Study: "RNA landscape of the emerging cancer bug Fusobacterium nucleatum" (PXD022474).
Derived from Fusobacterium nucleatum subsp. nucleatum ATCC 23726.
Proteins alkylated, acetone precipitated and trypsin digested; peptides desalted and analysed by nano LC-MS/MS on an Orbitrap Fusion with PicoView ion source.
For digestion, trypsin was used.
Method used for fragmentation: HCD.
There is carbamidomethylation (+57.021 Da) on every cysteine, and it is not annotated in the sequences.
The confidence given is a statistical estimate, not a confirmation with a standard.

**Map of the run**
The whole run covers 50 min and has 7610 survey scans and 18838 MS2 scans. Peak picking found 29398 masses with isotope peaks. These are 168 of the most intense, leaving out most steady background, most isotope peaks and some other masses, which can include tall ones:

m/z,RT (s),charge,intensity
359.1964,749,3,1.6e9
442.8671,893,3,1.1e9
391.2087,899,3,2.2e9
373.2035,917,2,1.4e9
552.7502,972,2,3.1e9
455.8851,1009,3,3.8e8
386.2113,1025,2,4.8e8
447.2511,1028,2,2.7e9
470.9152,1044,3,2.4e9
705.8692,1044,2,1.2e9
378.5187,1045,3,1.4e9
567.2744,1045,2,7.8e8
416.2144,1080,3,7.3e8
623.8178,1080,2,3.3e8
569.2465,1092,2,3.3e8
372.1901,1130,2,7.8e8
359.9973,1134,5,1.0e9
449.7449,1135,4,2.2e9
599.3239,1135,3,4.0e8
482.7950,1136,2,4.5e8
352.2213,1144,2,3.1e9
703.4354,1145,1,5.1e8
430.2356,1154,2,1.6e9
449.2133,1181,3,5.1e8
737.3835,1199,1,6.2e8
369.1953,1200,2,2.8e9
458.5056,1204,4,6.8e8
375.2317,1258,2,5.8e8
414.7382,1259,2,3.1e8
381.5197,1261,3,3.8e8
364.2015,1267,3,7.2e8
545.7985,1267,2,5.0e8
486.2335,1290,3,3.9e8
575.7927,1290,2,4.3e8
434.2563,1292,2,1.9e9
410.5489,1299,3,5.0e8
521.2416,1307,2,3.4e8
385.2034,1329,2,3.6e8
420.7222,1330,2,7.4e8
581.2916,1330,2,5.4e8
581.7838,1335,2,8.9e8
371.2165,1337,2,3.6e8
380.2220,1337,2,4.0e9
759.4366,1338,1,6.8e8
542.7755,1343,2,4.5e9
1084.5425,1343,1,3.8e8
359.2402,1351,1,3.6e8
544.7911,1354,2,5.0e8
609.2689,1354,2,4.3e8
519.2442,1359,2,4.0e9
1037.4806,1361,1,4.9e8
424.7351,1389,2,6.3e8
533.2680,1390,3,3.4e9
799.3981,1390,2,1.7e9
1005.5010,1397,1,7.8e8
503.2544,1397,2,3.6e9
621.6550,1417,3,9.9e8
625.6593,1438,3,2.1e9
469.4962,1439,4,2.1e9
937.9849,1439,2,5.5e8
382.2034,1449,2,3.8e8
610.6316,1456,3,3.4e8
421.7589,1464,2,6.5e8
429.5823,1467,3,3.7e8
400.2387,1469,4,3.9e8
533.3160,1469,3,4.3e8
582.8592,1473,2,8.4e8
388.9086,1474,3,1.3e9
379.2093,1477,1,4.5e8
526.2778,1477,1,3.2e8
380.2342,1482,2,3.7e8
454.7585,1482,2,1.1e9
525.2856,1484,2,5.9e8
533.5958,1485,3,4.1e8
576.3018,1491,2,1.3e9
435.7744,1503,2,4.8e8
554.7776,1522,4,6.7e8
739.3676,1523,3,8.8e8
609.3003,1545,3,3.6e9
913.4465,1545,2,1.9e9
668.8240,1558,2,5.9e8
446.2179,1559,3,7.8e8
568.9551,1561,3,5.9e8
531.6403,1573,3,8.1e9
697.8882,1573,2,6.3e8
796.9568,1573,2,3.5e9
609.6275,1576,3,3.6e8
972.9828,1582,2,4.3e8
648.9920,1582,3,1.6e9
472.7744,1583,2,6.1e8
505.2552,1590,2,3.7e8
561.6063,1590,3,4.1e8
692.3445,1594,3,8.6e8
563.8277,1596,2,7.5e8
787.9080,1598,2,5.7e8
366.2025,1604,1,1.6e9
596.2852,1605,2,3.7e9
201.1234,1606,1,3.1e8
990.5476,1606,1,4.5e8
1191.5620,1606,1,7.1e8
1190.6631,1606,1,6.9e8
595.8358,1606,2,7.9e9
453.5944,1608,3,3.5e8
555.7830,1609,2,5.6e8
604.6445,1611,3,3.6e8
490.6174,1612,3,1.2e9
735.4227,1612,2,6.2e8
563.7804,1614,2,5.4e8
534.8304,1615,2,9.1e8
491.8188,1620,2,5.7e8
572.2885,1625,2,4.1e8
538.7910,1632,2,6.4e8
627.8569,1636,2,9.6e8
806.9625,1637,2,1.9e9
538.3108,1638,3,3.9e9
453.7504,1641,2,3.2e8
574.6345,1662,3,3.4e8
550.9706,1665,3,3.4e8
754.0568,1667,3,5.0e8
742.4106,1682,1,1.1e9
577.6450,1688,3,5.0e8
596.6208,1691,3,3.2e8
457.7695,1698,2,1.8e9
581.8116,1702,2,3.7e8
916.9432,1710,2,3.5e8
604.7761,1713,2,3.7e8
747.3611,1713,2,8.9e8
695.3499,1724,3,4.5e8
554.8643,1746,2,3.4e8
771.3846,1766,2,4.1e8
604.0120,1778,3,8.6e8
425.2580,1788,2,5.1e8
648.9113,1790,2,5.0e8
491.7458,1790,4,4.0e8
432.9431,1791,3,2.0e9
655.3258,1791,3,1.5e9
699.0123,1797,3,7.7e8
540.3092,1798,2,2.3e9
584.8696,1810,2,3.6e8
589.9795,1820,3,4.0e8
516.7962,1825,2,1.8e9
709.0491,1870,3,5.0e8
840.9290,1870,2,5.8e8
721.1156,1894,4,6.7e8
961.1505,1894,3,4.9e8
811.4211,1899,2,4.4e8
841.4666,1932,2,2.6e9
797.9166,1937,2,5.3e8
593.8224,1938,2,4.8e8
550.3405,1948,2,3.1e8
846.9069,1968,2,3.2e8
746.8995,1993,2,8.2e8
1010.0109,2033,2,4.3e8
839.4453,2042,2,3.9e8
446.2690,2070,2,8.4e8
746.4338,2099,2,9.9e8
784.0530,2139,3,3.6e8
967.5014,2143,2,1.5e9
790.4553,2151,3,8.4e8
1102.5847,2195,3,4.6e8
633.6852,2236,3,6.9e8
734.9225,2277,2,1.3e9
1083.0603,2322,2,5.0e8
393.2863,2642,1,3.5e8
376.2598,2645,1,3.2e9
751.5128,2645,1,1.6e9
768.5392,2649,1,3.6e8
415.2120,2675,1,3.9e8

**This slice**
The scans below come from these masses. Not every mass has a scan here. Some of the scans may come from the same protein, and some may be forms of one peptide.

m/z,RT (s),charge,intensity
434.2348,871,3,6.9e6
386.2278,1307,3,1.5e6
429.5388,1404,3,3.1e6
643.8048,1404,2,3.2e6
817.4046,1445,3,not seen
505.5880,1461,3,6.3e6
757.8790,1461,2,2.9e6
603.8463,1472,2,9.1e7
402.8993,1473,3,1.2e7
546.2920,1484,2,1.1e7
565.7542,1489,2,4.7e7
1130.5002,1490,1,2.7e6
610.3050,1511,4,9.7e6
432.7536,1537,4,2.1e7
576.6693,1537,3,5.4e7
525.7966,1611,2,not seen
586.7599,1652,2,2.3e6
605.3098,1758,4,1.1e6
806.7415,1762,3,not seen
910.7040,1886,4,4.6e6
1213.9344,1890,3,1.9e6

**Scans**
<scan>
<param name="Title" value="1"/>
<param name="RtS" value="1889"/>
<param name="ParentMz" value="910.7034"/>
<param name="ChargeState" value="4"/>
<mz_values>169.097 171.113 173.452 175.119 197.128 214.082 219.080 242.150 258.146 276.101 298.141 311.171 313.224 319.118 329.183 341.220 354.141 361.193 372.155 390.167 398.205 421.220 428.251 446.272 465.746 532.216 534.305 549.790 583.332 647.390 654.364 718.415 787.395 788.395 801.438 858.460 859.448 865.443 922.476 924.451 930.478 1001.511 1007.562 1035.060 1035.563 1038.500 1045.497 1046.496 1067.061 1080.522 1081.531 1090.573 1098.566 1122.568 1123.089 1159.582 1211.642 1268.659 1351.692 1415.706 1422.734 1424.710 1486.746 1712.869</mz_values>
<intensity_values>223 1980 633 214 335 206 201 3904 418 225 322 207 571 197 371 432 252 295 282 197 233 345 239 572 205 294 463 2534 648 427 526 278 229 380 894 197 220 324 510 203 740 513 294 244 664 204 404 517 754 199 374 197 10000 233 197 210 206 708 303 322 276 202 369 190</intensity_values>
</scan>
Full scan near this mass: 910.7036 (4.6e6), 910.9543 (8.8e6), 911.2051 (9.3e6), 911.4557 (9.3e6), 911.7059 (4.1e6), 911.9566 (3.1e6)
Marked peaks: {"169.097": "internal-PA", "171.113": "b2+", "175.119": "y1+", "219.080": "internal-AM(ox)", "242.150": "b3+", "258.146": "internal-AVS", "276.101": "internal-AM(ox)G", "298.141": "internal-PAE", "311.171": "internal-SLQ-H2O", "313.224": "a4+", "329.183": "internal-SLQ", "341.220": "b4+", "421.220": "internal-PSHV", "428.251": "b5+", "446.272": "y4+", "465.746": "y8++", "534.305": "internal-PSHVL", "549.790": "y10++", "583.332": "y5+", "647.390": "internal-PSHVLL", "654.364": "y6+", "801.438": "y7+", "859.448": "y24+++", "930.478": "y8+", "1001.511": "y9+", "1067.061": "y20++", "1081.531": "y10-NH3+", "1098.566": "y10+", "1122.568": "y21-NH3++", "1211.642": "y11+", "1268.659": "y12+", "1415.706": "y13+", "1486.746": "y14+"}
Shortlist: {"GIAVSSGSACSSDSLQPSHVLLAM(ox)GIPAEFAHGTLR": "almost certain"}

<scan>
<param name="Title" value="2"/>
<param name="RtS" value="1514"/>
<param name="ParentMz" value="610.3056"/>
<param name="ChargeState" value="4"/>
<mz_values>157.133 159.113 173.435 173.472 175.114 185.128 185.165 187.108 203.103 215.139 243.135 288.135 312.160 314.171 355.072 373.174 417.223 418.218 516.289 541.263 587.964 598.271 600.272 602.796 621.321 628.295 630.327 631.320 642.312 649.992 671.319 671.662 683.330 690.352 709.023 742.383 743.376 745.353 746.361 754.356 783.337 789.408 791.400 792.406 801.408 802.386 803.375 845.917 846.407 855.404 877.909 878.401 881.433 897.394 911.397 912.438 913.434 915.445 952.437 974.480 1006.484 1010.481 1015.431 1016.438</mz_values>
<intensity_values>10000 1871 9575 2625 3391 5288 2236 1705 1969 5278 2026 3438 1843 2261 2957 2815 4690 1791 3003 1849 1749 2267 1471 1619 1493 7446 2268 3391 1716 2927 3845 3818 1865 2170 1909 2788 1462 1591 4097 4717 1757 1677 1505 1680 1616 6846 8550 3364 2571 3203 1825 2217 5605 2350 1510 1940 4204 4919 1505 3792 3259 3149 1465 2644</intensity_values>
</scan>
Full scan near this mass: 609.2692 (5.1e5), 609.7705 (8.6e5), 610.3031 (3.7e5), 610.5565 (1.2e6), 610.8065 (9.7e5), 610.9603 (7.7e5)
Marked peaks: {"157.133": "a2+", "185.128": "b2+", "314.171": "b3+", "642.312": "y15+++", "671.319": "y16+++", "683.330": "y10++", "709.023": "y17+++", "845.917": "y13-CH4SO++", "877.909": "y13++", "881.433": "y14-CH4SO++", "913.434": "y14++", "952.437": "b16-NH3++", "974.480": "y16-CH4SO++", "1006.484": "y16++"}
Shortlist: {"ALEISVANM(ox)KEEW(kyn)NREETLR": "less likely"}

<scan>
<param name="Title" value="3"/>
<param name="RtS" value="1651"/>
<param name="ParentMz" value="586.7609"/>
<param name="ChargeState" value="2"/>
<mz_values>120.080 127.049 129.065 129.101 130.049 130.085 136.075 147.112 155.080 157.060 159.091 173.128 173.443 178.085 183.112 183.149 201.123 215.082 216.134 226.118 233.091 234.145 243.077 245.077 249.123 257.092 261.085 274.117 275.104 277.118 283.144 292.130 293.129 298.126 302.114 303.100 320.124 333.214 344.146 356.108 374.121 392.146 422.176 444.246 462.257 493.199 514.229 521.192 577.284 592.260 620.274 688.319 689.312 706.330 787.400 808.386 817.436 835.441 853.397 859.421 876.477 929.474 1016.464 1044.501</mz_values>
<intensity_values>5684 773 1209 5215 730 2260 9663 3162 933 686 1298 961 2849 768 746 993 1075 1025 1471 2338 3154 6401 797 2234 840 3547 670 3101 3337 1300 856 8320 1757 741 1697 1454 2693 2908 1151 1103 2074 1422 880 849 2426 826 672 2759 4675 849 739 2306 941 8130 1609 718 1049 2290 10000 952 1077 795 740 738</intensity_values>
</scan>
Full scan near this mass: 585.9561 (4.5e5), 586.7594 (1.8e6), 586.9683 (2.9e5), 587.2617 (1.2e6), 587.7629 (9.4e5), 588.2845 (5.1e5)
Marked peaks: {"120.080": "imm. F", "129.065": "a1+", "129.101": "y1-H2O+", "130.085": "y1-NH3+", "136.075": "imm. Y", "147.112": "y1+", "157.060": "b1+", "216.134": "y2-H2O+", "234.145": "y2+", "245.077": "internal-ED", "249.123": "internal-FE-CO", "277.118": "internal-FE", "292.130": "a2+", "302.114": "b2-H2O+", "303.100": "b2-NH3+", "320.124": "b2+", "333.214": "y3+", "344.146": "internal-DEV", "356.108": "internal-EDE-H2O", "374.121": "internal-EDE", "392.146": "internal-FED", "444.246": "y4-H2O+", "462.257": "y4+", "521.192": "internal-FEDE", "577.284": "y5+", "688.319": "y6-H2O+", "706.330": "y6+", "853.397": "y7+", "1016.464": "y8+"}
Shortlist: {"(ac)-NYFEDEVSK": "highly likely"}

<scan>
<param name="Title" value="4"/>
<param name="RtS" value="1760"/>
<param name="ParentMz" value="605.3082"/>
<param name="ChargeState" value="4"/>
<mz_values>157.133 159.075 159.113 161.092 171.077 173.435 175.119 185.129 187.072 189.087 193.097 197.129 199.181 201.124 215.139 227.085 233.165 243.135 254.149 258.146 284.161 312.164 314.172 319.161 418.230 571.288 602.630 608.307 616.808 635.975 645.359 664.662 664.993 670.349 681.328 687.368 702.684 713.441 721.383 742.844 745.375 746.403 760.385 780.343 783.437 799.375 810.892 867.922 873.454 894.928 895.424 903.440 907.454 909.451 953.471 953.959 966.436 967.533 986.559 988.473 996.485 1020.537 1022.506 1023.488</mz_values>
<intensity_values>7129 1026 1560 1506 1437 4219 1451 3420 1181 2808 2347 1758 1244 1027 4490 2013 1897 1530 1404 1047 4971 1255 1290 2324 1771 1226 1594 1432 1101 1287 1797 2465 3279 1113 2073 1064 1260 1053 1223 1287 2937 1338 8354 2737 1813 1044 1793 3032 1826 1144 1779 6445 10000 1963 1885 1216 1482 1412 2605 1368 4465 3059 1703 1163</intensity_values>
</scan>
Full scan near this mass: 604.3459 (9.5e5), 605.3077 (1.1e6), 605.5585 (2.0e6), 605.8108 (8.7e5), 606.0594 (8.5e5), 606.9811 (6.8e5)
Marked peaks: {"157.133": "a2+", "175.119": "y1+", "185.129": "b2+", "258.146": "internal-SVA", "314.172": "b3+", "602.630": "y14+++", "616.808": "y9++", "664.662": "y16+++", "664.993": "y16+++ 13C", "681.328": "y10++", "745.375": "y11++", "810.892": "y12++", "867.922": "y13++", "894.928": "y14-NH3++", "895.424": "y14-NH3++ 13C", "903.440": "y14++", "996.485": "y16++"}
Shortlist: {"ALEISVANMKEEWNREETLR": "almost certain"}

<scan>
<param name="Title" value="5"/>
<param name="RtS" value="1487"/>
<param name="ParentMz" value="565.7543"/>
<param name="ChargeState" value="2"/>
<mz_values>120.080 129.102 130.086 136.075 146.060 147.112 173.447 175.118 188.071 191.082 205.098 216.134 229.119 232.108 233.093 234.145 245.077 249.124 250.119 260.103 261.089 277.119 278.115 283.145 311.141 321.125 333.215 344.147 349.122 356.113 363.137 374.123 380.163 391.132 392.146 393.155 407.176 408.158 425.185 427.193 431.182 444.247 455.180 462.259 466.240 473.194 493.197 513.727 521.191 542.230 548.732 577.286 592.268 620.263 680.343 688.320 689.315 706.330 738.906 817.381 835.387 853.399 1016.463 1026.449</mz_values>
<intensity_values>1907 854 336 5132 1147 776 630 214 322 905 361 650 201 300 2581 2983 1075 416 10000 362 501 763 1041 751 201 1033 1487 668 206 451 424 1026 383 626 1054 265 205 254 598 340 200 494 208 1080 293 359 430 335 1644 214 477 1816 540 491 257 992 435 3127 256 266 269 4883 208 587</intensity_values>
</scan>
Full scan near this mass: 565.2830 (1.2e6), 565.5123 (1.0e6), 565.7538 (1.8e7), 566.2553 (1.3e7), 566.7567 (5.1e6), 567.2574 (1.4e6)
Against scan 3, the neutral mass is about 42.01 Da lighter. Shared peaks include scan 3's y1+, y2+, y3+, y4+, y5+, y6+, y7+ and y8+. Moved by the same mass: that scan's b2+ to 278.115.
Marked peaks: {"120.080": "imm. F", "129.102": "y1-H2O+", "130.086": "y1-NH3+", "136.075": "imm. Y", "147.112": "y1+", "216.134": "y2-H2O+", "229.119": "internal-EV", "234.145": "y2+", "245.077": "internal-ED", "249.124": "internal-FE-CO", "250.119": "a2+", "260.103": "b2-H2O+", "261.089": "b2-NH3+", "277.119": "internal-FE", "278.115": "b2+", "283.145": "internal-YF-CO", "311.141": "internal-YF", "333.215": "y3+", "344.147": "internal-DEV", "356.113": "internal-EDE-H2O", "374.123": "internal-EDE", "392.146": "internal-FED", "407.176": "b3-H2O+", "408.158": "b3-NH3+", "425.185": "b3+", "431.182": "internal-DEVS", "444.247": "y4-H2O+", "462.259": "y4+", "473.194": "internal-EDEV", "521.191": "internal-FEDE", "577.286": "y5+", "688.320": "y6-H2O+", "706.330": "y6+", "835.387": "y7-H2O+", "853.399": "y7+", "1016.463": "y8+"}
Shortlist: {"NYFEDEVSK": "almost certain"}

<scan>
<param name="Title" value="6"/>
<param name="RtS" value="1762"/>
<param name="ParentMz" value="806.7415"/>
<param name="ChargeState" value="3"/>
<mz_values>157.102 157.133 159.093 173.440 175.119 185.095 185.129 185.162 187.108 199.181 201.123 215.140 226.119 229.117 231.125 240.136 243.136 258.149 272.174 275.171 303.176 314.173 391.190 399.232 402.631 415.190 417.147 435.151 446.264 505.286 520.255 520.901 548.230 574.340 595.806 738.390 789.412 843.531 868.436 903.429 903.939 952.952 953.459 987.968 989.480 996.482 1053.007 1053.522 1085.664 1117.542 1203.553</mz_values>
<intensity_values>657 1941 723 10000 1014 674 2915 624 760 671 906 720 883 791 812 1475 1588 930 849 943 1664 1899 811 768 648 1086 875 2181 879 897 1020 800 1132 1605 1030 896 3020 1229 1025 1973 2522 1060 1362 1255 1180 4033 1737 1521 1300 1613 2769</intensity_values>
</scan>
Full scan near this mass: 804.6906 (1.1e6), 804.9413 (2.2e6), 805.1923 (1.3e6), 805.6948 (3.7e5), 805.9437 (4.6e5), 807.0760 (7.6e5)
The same neutral mass as scan 4, at another charge and at about the same time. Shared peaks include that scan's b2+, b3+, y1+, y14++ and y16++.
Marked peaks: {"157.133": "a2+", "159.093": "imm. W", "175.119": "y1+", "185.129": "b2+", "314.173": "b3+", "415.190": "internal-REE", "903.429": "y14++", "952.952": "y15++", "953.459": "y15++ 13C", "987.968": "y16-NH3++", "996.482": "y16++", "1053.007": "y17++", "1117.542": "y18++"}
Shortlist: {"ALEISVANMKEEWNREETLR": "highly likely"}

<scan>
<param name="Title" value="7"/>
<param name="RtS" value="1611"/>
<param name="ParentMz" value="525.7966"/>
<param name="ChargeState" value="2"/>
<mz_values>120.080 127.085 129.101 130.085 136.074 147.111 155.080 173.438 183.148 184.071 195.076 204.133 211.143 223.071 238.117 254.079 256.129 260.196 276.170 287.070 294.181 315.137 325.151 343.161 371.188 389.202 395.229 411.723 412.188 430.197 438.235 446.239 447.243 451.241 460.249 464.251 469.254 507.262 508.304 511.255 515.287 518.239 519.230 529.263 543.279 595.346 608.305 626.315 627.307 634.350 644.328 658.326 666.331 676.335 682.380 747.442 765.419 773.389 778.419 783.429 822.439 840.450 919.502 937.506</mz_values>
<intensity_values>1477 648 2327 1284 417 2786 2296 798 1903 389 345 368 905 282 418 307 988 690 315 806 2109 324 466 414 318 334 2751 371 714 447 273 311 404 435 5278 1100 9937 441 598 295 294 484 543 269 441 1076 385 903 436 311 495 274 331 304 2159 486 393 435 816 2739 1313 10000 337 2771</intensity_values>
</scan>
Marked peaks: {"120.080": "imm. F", "127.085": "internal-PG-CO", "129.101": "y1-H2O+", "130.085": "y1-NH3+", "147.111": "y1+", "155.080": "internal-PG", "183.148": "a2+", "211.143": "b2+", "238.117": "internal-PGT-H2O", "256.129": "internal-PGT", "276.170": "y2-H2O+", "294.181": "y2+", "343.161": "internal-PGTS", "389.202": "internal-TSSI", "395.229": "y3+", "411.723": "y8-H2O++", "430.197": "internal-PGTSS", "438.235": "b5-H2O+", "460.249": "y9-H2O++", "469.254": "y9++", "515.287": "a6+", "543.279": "b6+", "595.346": "y5+", "682.380": "y6+", "765.419": "y7-H2O+", "783.429": "y7+", "822.439": "y8-H2O+", "840.450": "y8+", "919.502": "y9-H2O+", "937.506": "y9+"}
Shortlist: {"LPGTSSITFK": "almost certain"}

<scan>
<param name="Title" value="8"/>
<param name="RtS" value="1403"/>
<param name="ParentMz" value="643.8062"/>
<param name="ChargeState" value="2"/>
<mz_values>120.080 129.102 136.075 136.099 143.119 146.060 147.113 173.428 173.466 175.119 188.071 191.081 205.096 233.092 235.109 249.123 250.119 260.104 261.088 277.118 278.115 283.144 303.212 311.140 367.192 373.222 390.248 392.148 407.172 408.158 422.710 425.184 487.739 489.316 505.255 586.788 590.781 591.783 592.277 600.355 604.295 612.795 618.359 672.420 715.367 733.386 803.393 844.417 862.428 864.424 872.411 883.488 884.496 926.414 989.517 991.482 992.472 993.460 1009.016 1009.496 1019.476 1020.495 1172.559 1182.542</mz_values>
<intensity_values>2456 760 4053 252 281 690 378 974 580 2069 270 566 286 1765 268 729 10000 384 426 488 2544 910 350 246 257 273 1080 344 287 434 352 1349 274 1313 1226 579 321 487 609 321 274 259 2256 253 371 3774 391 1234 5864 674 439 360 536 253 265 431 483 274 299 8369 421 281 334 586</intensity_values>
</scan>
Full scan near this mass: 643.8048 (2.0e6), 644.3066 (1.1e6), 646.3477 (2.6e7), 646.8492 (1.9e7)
Compared with scan 5, the neutral mass is about 156.10 Da heavier. Shared peaks include that scan's b2+ and b3+. Moved by the same mass: that scan's y1+ to 303.212 (y2+ here), y2+ to 390.248 (y3+ here), y3+ to 489.316 (y4+ here), y4+ to 618.359 (y5+ here), y5+ to 733.386 (y6+ here).
Marked peaks: {"120.080": "imm. F", "136.075": "imm. Y", "175.119": "y1+", "249.123": "internal-FE-CO", "250.119": "a2+", "260.104": "b2-H2O+", "261.088": "b2-NH3+", "277.118": "internal-FE", "278.115": "b2+", "283.144": "internal-YF-CO", "303.212": "y2+", "311.140": "internal-YF", "367.192": "y6++", "373.222": "y3-NH3+", "390.248": "y3+", "392.148": "internal-FED", "407.172": "b3-H2O+", "408.158": "b3-NH3+", "422.710": "y7-H2O++", "425.184": "b3+", "489.316": "y4+", "505.255": "y8++", "586.788": "y9++", "600.355": "y5-H2O+", "618.359": "y5+", "715.367": "y6-H2O+", "733.386": "y6+", "844.417": "y7-H2O+", "862.428": "y7+", "991.482": "y8-H2O+", "992.472": "y8-NH3+", "1009.496": "y8+", "1172.559": "y9+"}
Shortlist: {"NYFEDEVSKR": "almost certain"}

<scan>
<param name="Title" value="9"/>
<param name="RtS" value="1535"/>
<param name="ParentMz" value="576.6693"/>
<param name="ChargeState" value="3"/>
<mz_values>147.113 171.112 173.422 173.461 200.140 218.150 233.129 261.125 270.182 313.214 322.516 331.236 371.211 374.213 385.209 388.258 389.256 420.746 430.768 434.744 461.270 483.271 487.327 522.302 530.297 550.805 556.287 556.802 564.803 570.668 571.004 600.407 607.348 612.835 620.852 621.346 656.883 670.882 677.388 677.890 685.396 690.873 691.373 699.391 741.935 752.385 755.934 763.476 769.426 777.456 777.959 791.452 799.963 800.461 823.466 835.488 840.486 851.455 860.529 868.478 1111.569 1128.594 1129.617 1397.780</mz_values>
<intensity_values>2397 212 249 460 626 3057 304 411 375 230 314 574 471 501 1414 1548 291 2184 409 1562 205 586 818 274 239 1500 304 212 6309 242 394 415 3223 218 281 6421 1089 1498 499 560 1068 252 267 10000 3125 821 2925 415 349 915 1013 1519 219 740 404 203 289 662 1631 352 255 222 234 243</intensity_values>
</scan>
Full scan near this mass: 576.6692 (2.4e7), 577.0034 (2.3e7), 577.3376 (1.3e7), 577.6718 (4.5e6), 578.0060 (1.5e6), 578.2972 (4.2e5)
Marked peaks: {"147.113": "y1+", "171.112": "internal-GL", "200.140": "y2-H2O+", "218.150": "y2+", "233.129": "internal-PY-CO", "261.125": "internal-PY", "270.182": "internal-IVG", "313.214": "b2+", "331.236": "y3+", "374.213": "internal-PYI", "385.209": "b7++", "388.258": "y4+", "430.768": "y8++", "434.744": "b8++", "483.271": "b9++", "487.327": "y5+", "530.297": "internal-PYIVG", "556.287": "b10-NH3++", "564.803": "b10++", "570.668": "parent-H2O+++", "571.004": "parent-H2O+++ 13C", "600.407": "y6+", "612.835": "b11-NH3++", "621.346": "b11++", "670.882": "b12++", "690.873": "b13-NH3++", "691.373": "b13-NH3++ 13C", "699.391": "b13++", "752.385": "b7-NH3+", "755.934": "b14++", "763.476": "y7+", "777.456": "y15-H2O++", "777.959": "y15-H2O++ 13C", "791.452": "b15++", "840.486": "a8+", "851.455": "b8-NH3+", "860.529": "y8+", "868.478": "b8+", "1111.569": "b10-NH3+", "1128.594": "b10+", "1397.780": "b13+"}
Shortlist: {"RRPGTSNVPYIVGLAK": "almost certain"}

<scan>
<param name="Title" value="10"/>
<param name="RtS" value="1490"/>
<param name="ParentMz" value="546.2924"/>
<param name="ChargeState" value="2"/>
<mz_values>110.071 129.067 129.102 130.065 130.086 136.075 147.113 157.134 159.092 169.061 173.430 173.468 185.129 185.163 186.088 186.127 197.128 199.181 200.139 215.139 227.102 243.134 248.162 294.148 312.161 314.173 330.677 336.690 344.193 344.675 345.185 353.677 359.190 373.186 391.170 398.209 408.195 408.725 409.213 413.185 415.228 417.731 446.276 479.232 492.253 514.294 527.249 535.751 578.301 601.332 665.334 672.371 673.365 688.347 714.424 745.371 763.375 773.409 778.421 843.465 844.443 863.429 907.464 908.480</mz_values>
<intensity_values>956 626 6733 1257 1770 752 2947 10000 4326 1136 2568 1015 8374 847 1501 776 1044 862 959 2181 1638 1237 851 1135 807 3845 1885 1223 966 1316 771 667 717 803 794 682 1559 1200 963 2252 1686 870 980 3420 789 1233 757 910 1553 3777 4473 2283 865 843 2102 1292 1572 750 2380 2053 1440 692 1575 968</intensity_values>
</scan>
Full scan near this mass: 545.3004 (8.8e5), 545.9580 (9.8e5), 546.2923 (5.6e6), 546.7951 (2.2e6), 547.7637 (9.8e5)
Marked peaks: {"129.102": "y1-H2O+", "130.086": "y1-NH3+", "147.113": "y1+", "157.134": "a2+", "185.129": "b2+", "294.148": "y2+", "314.173": "b3+", "344.193": "y3-CH4SO+", "391.170": "y3-NH3+", "408.195": "y3+", "479.232": "y4+", "514.294": "b5+", "578.301": "y5+", "601.332": "y6-CH4SO+", "665.334": "y6+", "714.424": "y7-CH4SO+", "778.421": "y7+", "843.465": "y8-CH4SO+", "907.464": "y8+"}
Shortlist: {"ALEISVANM(ox)K": "almost certain"}

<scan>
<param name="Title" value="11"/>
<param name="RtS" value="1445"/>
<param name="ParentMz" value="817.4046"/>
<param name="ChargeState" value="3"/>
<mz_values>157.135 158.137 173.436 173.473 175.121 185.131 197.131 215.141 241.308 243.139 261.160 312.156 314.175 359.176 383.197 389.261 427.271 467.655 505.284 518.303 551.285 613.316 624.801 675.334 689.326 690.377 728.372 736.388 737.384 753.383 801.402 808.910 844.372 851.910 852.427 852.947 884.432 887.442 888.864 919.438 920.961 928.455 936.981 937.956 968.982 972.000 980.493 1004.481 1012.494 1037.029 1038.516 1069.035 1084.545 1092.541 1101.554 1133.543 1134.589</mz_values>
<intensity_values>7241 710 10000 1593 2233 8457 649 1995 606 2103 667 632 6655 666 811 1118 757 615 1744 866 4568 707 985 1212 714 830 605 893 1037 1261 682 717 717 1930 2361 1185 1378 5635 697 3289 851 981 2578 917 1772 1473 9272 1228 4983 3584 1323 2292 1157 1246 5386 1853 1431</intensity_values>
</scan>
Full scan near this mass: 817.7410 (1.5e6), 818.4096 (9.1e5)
Marked peaks: {"157.135": "a2+", "175.121": "y1+", "185.131": "b2+", "197.131": "internal-TL-H2O", "215.141": "internal-TL", "243.139": "internal-LE", "314.175": "b3+", "389.261": "y3+", "518.303": "y4+", "551.285": "y8-H2O++", "624.801": "y9++", "689.326": "y10++", "753.383": "y11++", "887.442": "y14-CH4SO++", "919.438": "y14++", "928.455": "b9-NH3+", "936.981": "y15-CH4SO++", "968.982": "y15++", "980.493": "y16-CH4SO++", "1012.494": "y16++", "1037.029": "y17-CH4SO++", "1069.035": "y17++", "1101.554": "y8-H2O+", "1133.543": "y18++"}
Shortlist: {"ALEISVANM(ox)KEEW(ox)NREETLR": "less likely"}

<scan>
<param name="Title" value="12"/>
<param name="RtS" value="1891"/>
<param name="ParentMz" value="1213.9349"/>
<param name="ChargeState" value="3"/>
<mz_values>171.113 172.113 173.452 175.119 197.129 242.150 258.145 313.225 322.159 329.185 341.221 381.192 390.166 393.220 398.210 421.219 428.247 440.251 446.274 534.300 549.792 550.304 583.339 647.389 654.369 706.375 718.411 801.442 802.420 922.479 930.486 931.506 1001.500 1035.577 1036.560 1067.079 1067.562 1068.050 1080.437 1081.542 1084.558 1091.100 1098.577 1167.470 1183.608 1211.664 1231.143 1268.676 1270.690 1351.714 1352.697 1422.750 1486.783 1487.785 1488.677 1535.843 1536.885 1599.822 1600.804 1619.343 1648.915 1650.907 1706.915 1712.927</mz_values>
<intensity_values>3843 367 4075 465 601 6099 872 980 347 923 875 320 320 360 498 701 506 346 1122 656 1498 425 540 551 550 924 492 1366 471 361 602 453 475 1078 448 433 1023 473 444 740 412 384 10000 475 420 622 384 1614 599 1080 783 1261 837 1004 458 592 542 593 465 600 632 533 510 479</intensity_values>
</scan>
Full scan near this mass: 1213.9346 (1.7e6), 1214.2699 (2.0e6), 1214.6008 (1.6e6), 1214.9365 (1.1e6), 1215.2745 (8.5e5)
The same neutral mass as scan 1, in a different charge state and at about the same time. Shared peaks include scan 1's y7+, y8+, y9+, y10+, y10++, y11+, y12+ and y20++.
Marked peaks: {"171.113": "b2+", "175.119": "y1+", "242.150": "b3+", "258.145": "internal-AVS", "313.225": "a4+", "329.185": "internal-SLQ", "341.221": "b4+", "421.219": "internal-PSHV", "428.247": "b5+", "446.274": "y4+", "549.792": "y10++", "583.339": "y5+", "647.389": "internal-PSHVLL", "654.369": "y6+", "801.442": "y7+", "930.486": "y8+", "1001.500": "y9+", "1067.079": "y20++", "1081.542": "y10-NH3+", "1098.577": "y10+", "1211.664": "y11+", "1231.143": "y23++", "1268.676": "y12+", "1351.714": "y13-CH4SO+", "1422.750": "y14-CH4SO+", "1535.843": "y15-CH4SO+", "1599.822": "y15+", "1648.915": "y16-CH4SO+", "1712.927": "y16+"}
Shortlist: {"GIAVSSGSACSSDSLQPSHVLLAM(ox)GIPAEFAHGTLR": "almost certain"}

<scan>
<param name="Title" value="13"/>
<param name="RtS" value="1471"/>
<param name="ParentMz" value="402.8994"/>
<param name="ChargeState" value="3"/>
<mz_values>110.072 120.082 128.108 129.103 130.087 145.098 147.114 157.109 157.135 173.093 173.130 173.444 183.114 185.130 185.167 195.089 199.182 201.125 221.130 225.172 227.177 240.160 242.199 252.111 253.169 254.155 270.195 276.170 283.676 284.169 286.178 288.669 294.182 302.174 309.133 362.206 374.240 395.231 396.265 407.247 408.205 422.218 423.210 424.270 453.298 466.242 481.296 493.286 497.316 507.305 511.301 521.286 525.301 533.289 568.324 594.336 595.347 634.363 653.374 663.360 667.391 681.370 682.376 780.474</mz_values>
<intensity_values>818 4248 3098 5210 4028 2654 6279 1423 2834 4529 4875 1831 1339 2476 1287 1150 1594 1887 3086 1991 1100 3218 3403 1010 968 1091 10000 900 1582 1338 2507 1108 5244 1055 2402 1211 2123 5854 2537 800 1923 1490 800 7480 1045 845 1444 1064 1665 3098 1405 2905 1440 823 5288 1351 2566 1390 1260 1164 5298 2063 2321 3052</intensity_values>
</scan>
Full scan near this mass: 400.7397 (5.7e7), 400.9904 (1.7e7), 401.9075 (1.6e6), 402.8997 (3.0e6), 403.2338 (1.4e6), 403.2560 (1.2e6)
Against scan 7, this peptide measures about 156.10 Da heavier. Recurring here: scan 7's y1+, y2+, y3+, y5+ and y6+.
Marked peaks: {"120.082": "imm. F", "129.103": "y1-H2O+", "130.087": "y1-NH3+", "147.114": "y1+", "242.199": "a2+", "253.169": "b2-NH3+", "254.155": "b5-H2O++", "270.195": "b2+", "276.170": "y2-H2O+", "294.182": "y2+", "302.174": "internal-SIT", "395.231": "y3+", "407.247": "b4-NH3+", "424.270": "b4+", "507.305": "b5-H2O+", "594.336": "b6-H2O+", "595.347": "y5+", "681.370": "b7-H2O+", "682.376": "y6+"}
Shortlist: {"RLPGTSSITFK": "almost certain"}

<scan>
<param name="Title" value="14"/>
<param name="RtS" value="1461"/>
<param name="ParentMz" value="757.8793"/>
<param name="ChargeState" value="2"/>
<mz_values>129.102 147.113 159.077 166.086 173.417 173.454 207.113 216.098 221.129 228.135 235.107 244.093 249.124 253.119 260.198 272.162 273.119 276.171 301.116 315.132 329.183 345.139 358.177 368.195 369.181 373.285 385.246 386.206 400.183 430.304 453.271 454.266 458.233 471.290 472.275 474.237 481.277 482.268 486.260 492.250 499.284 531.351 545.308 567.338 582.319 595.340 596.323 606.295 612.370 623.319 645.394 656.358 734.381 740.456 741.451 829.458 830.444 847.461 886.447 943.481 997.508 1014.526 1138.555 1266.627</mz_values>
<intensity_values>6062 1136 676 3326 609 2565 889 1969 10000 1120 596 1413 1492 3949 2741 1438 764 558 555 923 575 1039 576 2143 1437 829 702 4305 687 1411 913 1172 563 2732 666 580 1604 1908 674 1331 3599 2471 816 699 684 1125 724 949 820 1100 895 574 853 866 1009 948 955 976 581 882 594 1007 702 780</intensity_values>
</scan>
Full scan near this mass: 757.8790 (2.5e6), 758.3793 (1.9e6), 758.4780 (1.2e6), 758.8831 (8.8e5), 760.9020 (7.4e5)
Marked peaks: {"166.086": "y1+", "221.129": "a2+", "235.107": "y2-H2O+", "249.124": "b2+", "253.119": "y2+", "315.132": "internal-NEA", "329.183": "internal-LTN", "345.139": "internal-TNE", "474.237": "b4-H2O+", "492.250": "b4+", "606.295": "b5+", "623.319": "b11-NH3++", "734.381": "b6+", "829.458": "b7-H2O+", "830.444": "b7-NH3+", "847.461": "b7+", "1138.555": "y10+", "1266.627": "y11+"}
Shortlist: {"TFKDNKLTNEASF": "almost certain"}

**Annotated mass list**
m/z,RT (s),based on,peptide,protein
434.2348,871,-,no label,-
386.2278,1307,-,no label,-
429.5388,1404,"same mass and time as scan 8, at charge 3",NYFEDEVSKR,nifS
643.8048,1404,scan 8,NYFEDEVSKR,nifS
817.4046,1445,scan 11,ALEISVANM(ox)KEEW(ox)NREETLR (only a guess),"nifS, if the peptide is right"
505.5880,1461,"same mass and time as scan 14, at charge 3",TFKDNKLTNEASF,nifS
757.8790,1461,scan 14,TFKDNKLTNEASF,nifS
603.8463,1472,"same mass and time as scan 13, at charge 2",RLPGTSSITFK,nifS
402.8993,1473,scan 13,RLPGTSSITFK,nifS
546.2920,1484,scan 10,ALEISVANM(ox)K,nifS
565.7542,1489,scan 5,NYFEDEVSK,nifS
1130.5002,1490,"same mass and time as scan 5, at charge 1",NYFEDEVSK,nifS
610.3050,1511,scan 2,ALEISVANM(ox)KEEW(kyn)NREETLR (only a guess),"nifS, if the peptide is right"
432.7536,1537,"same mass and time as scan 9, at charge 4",RRPGTSNVPYIVGLAK,nifS
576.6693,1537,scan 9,RRPGTSNVPYIVGLAK,nifS
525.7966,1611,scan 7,LPGTSSITFK,nifS
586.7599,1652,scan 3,(ac)-NYFEDEVSK,nifS
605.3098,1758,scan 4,ALEISVANMKEEWNREETLR,nifS
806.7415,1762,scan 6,ALEISVANMKEEWNREETLR,nifS
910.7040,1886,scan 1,GIAVSSGSACSSDSLQPSHVLLAM(ox)GIPAEFAHGTLR,nifS
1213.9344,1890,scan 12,GIAVSSGSACSSDSLQPSHVLLAM(ox)GIPAEFAHGTLR,nifS

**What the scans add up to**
- Scans 1, 3, 4, 5, 6, 7, 8, 9, 10, 12, 13 and 14: 9 peptides of Cysteine desulfurase (nifS, D5RE20). These scans cover residues 232-277, 290-300, 315-350 and 385-397 of its 397 residues. Scans 2 and 11 may belong here too.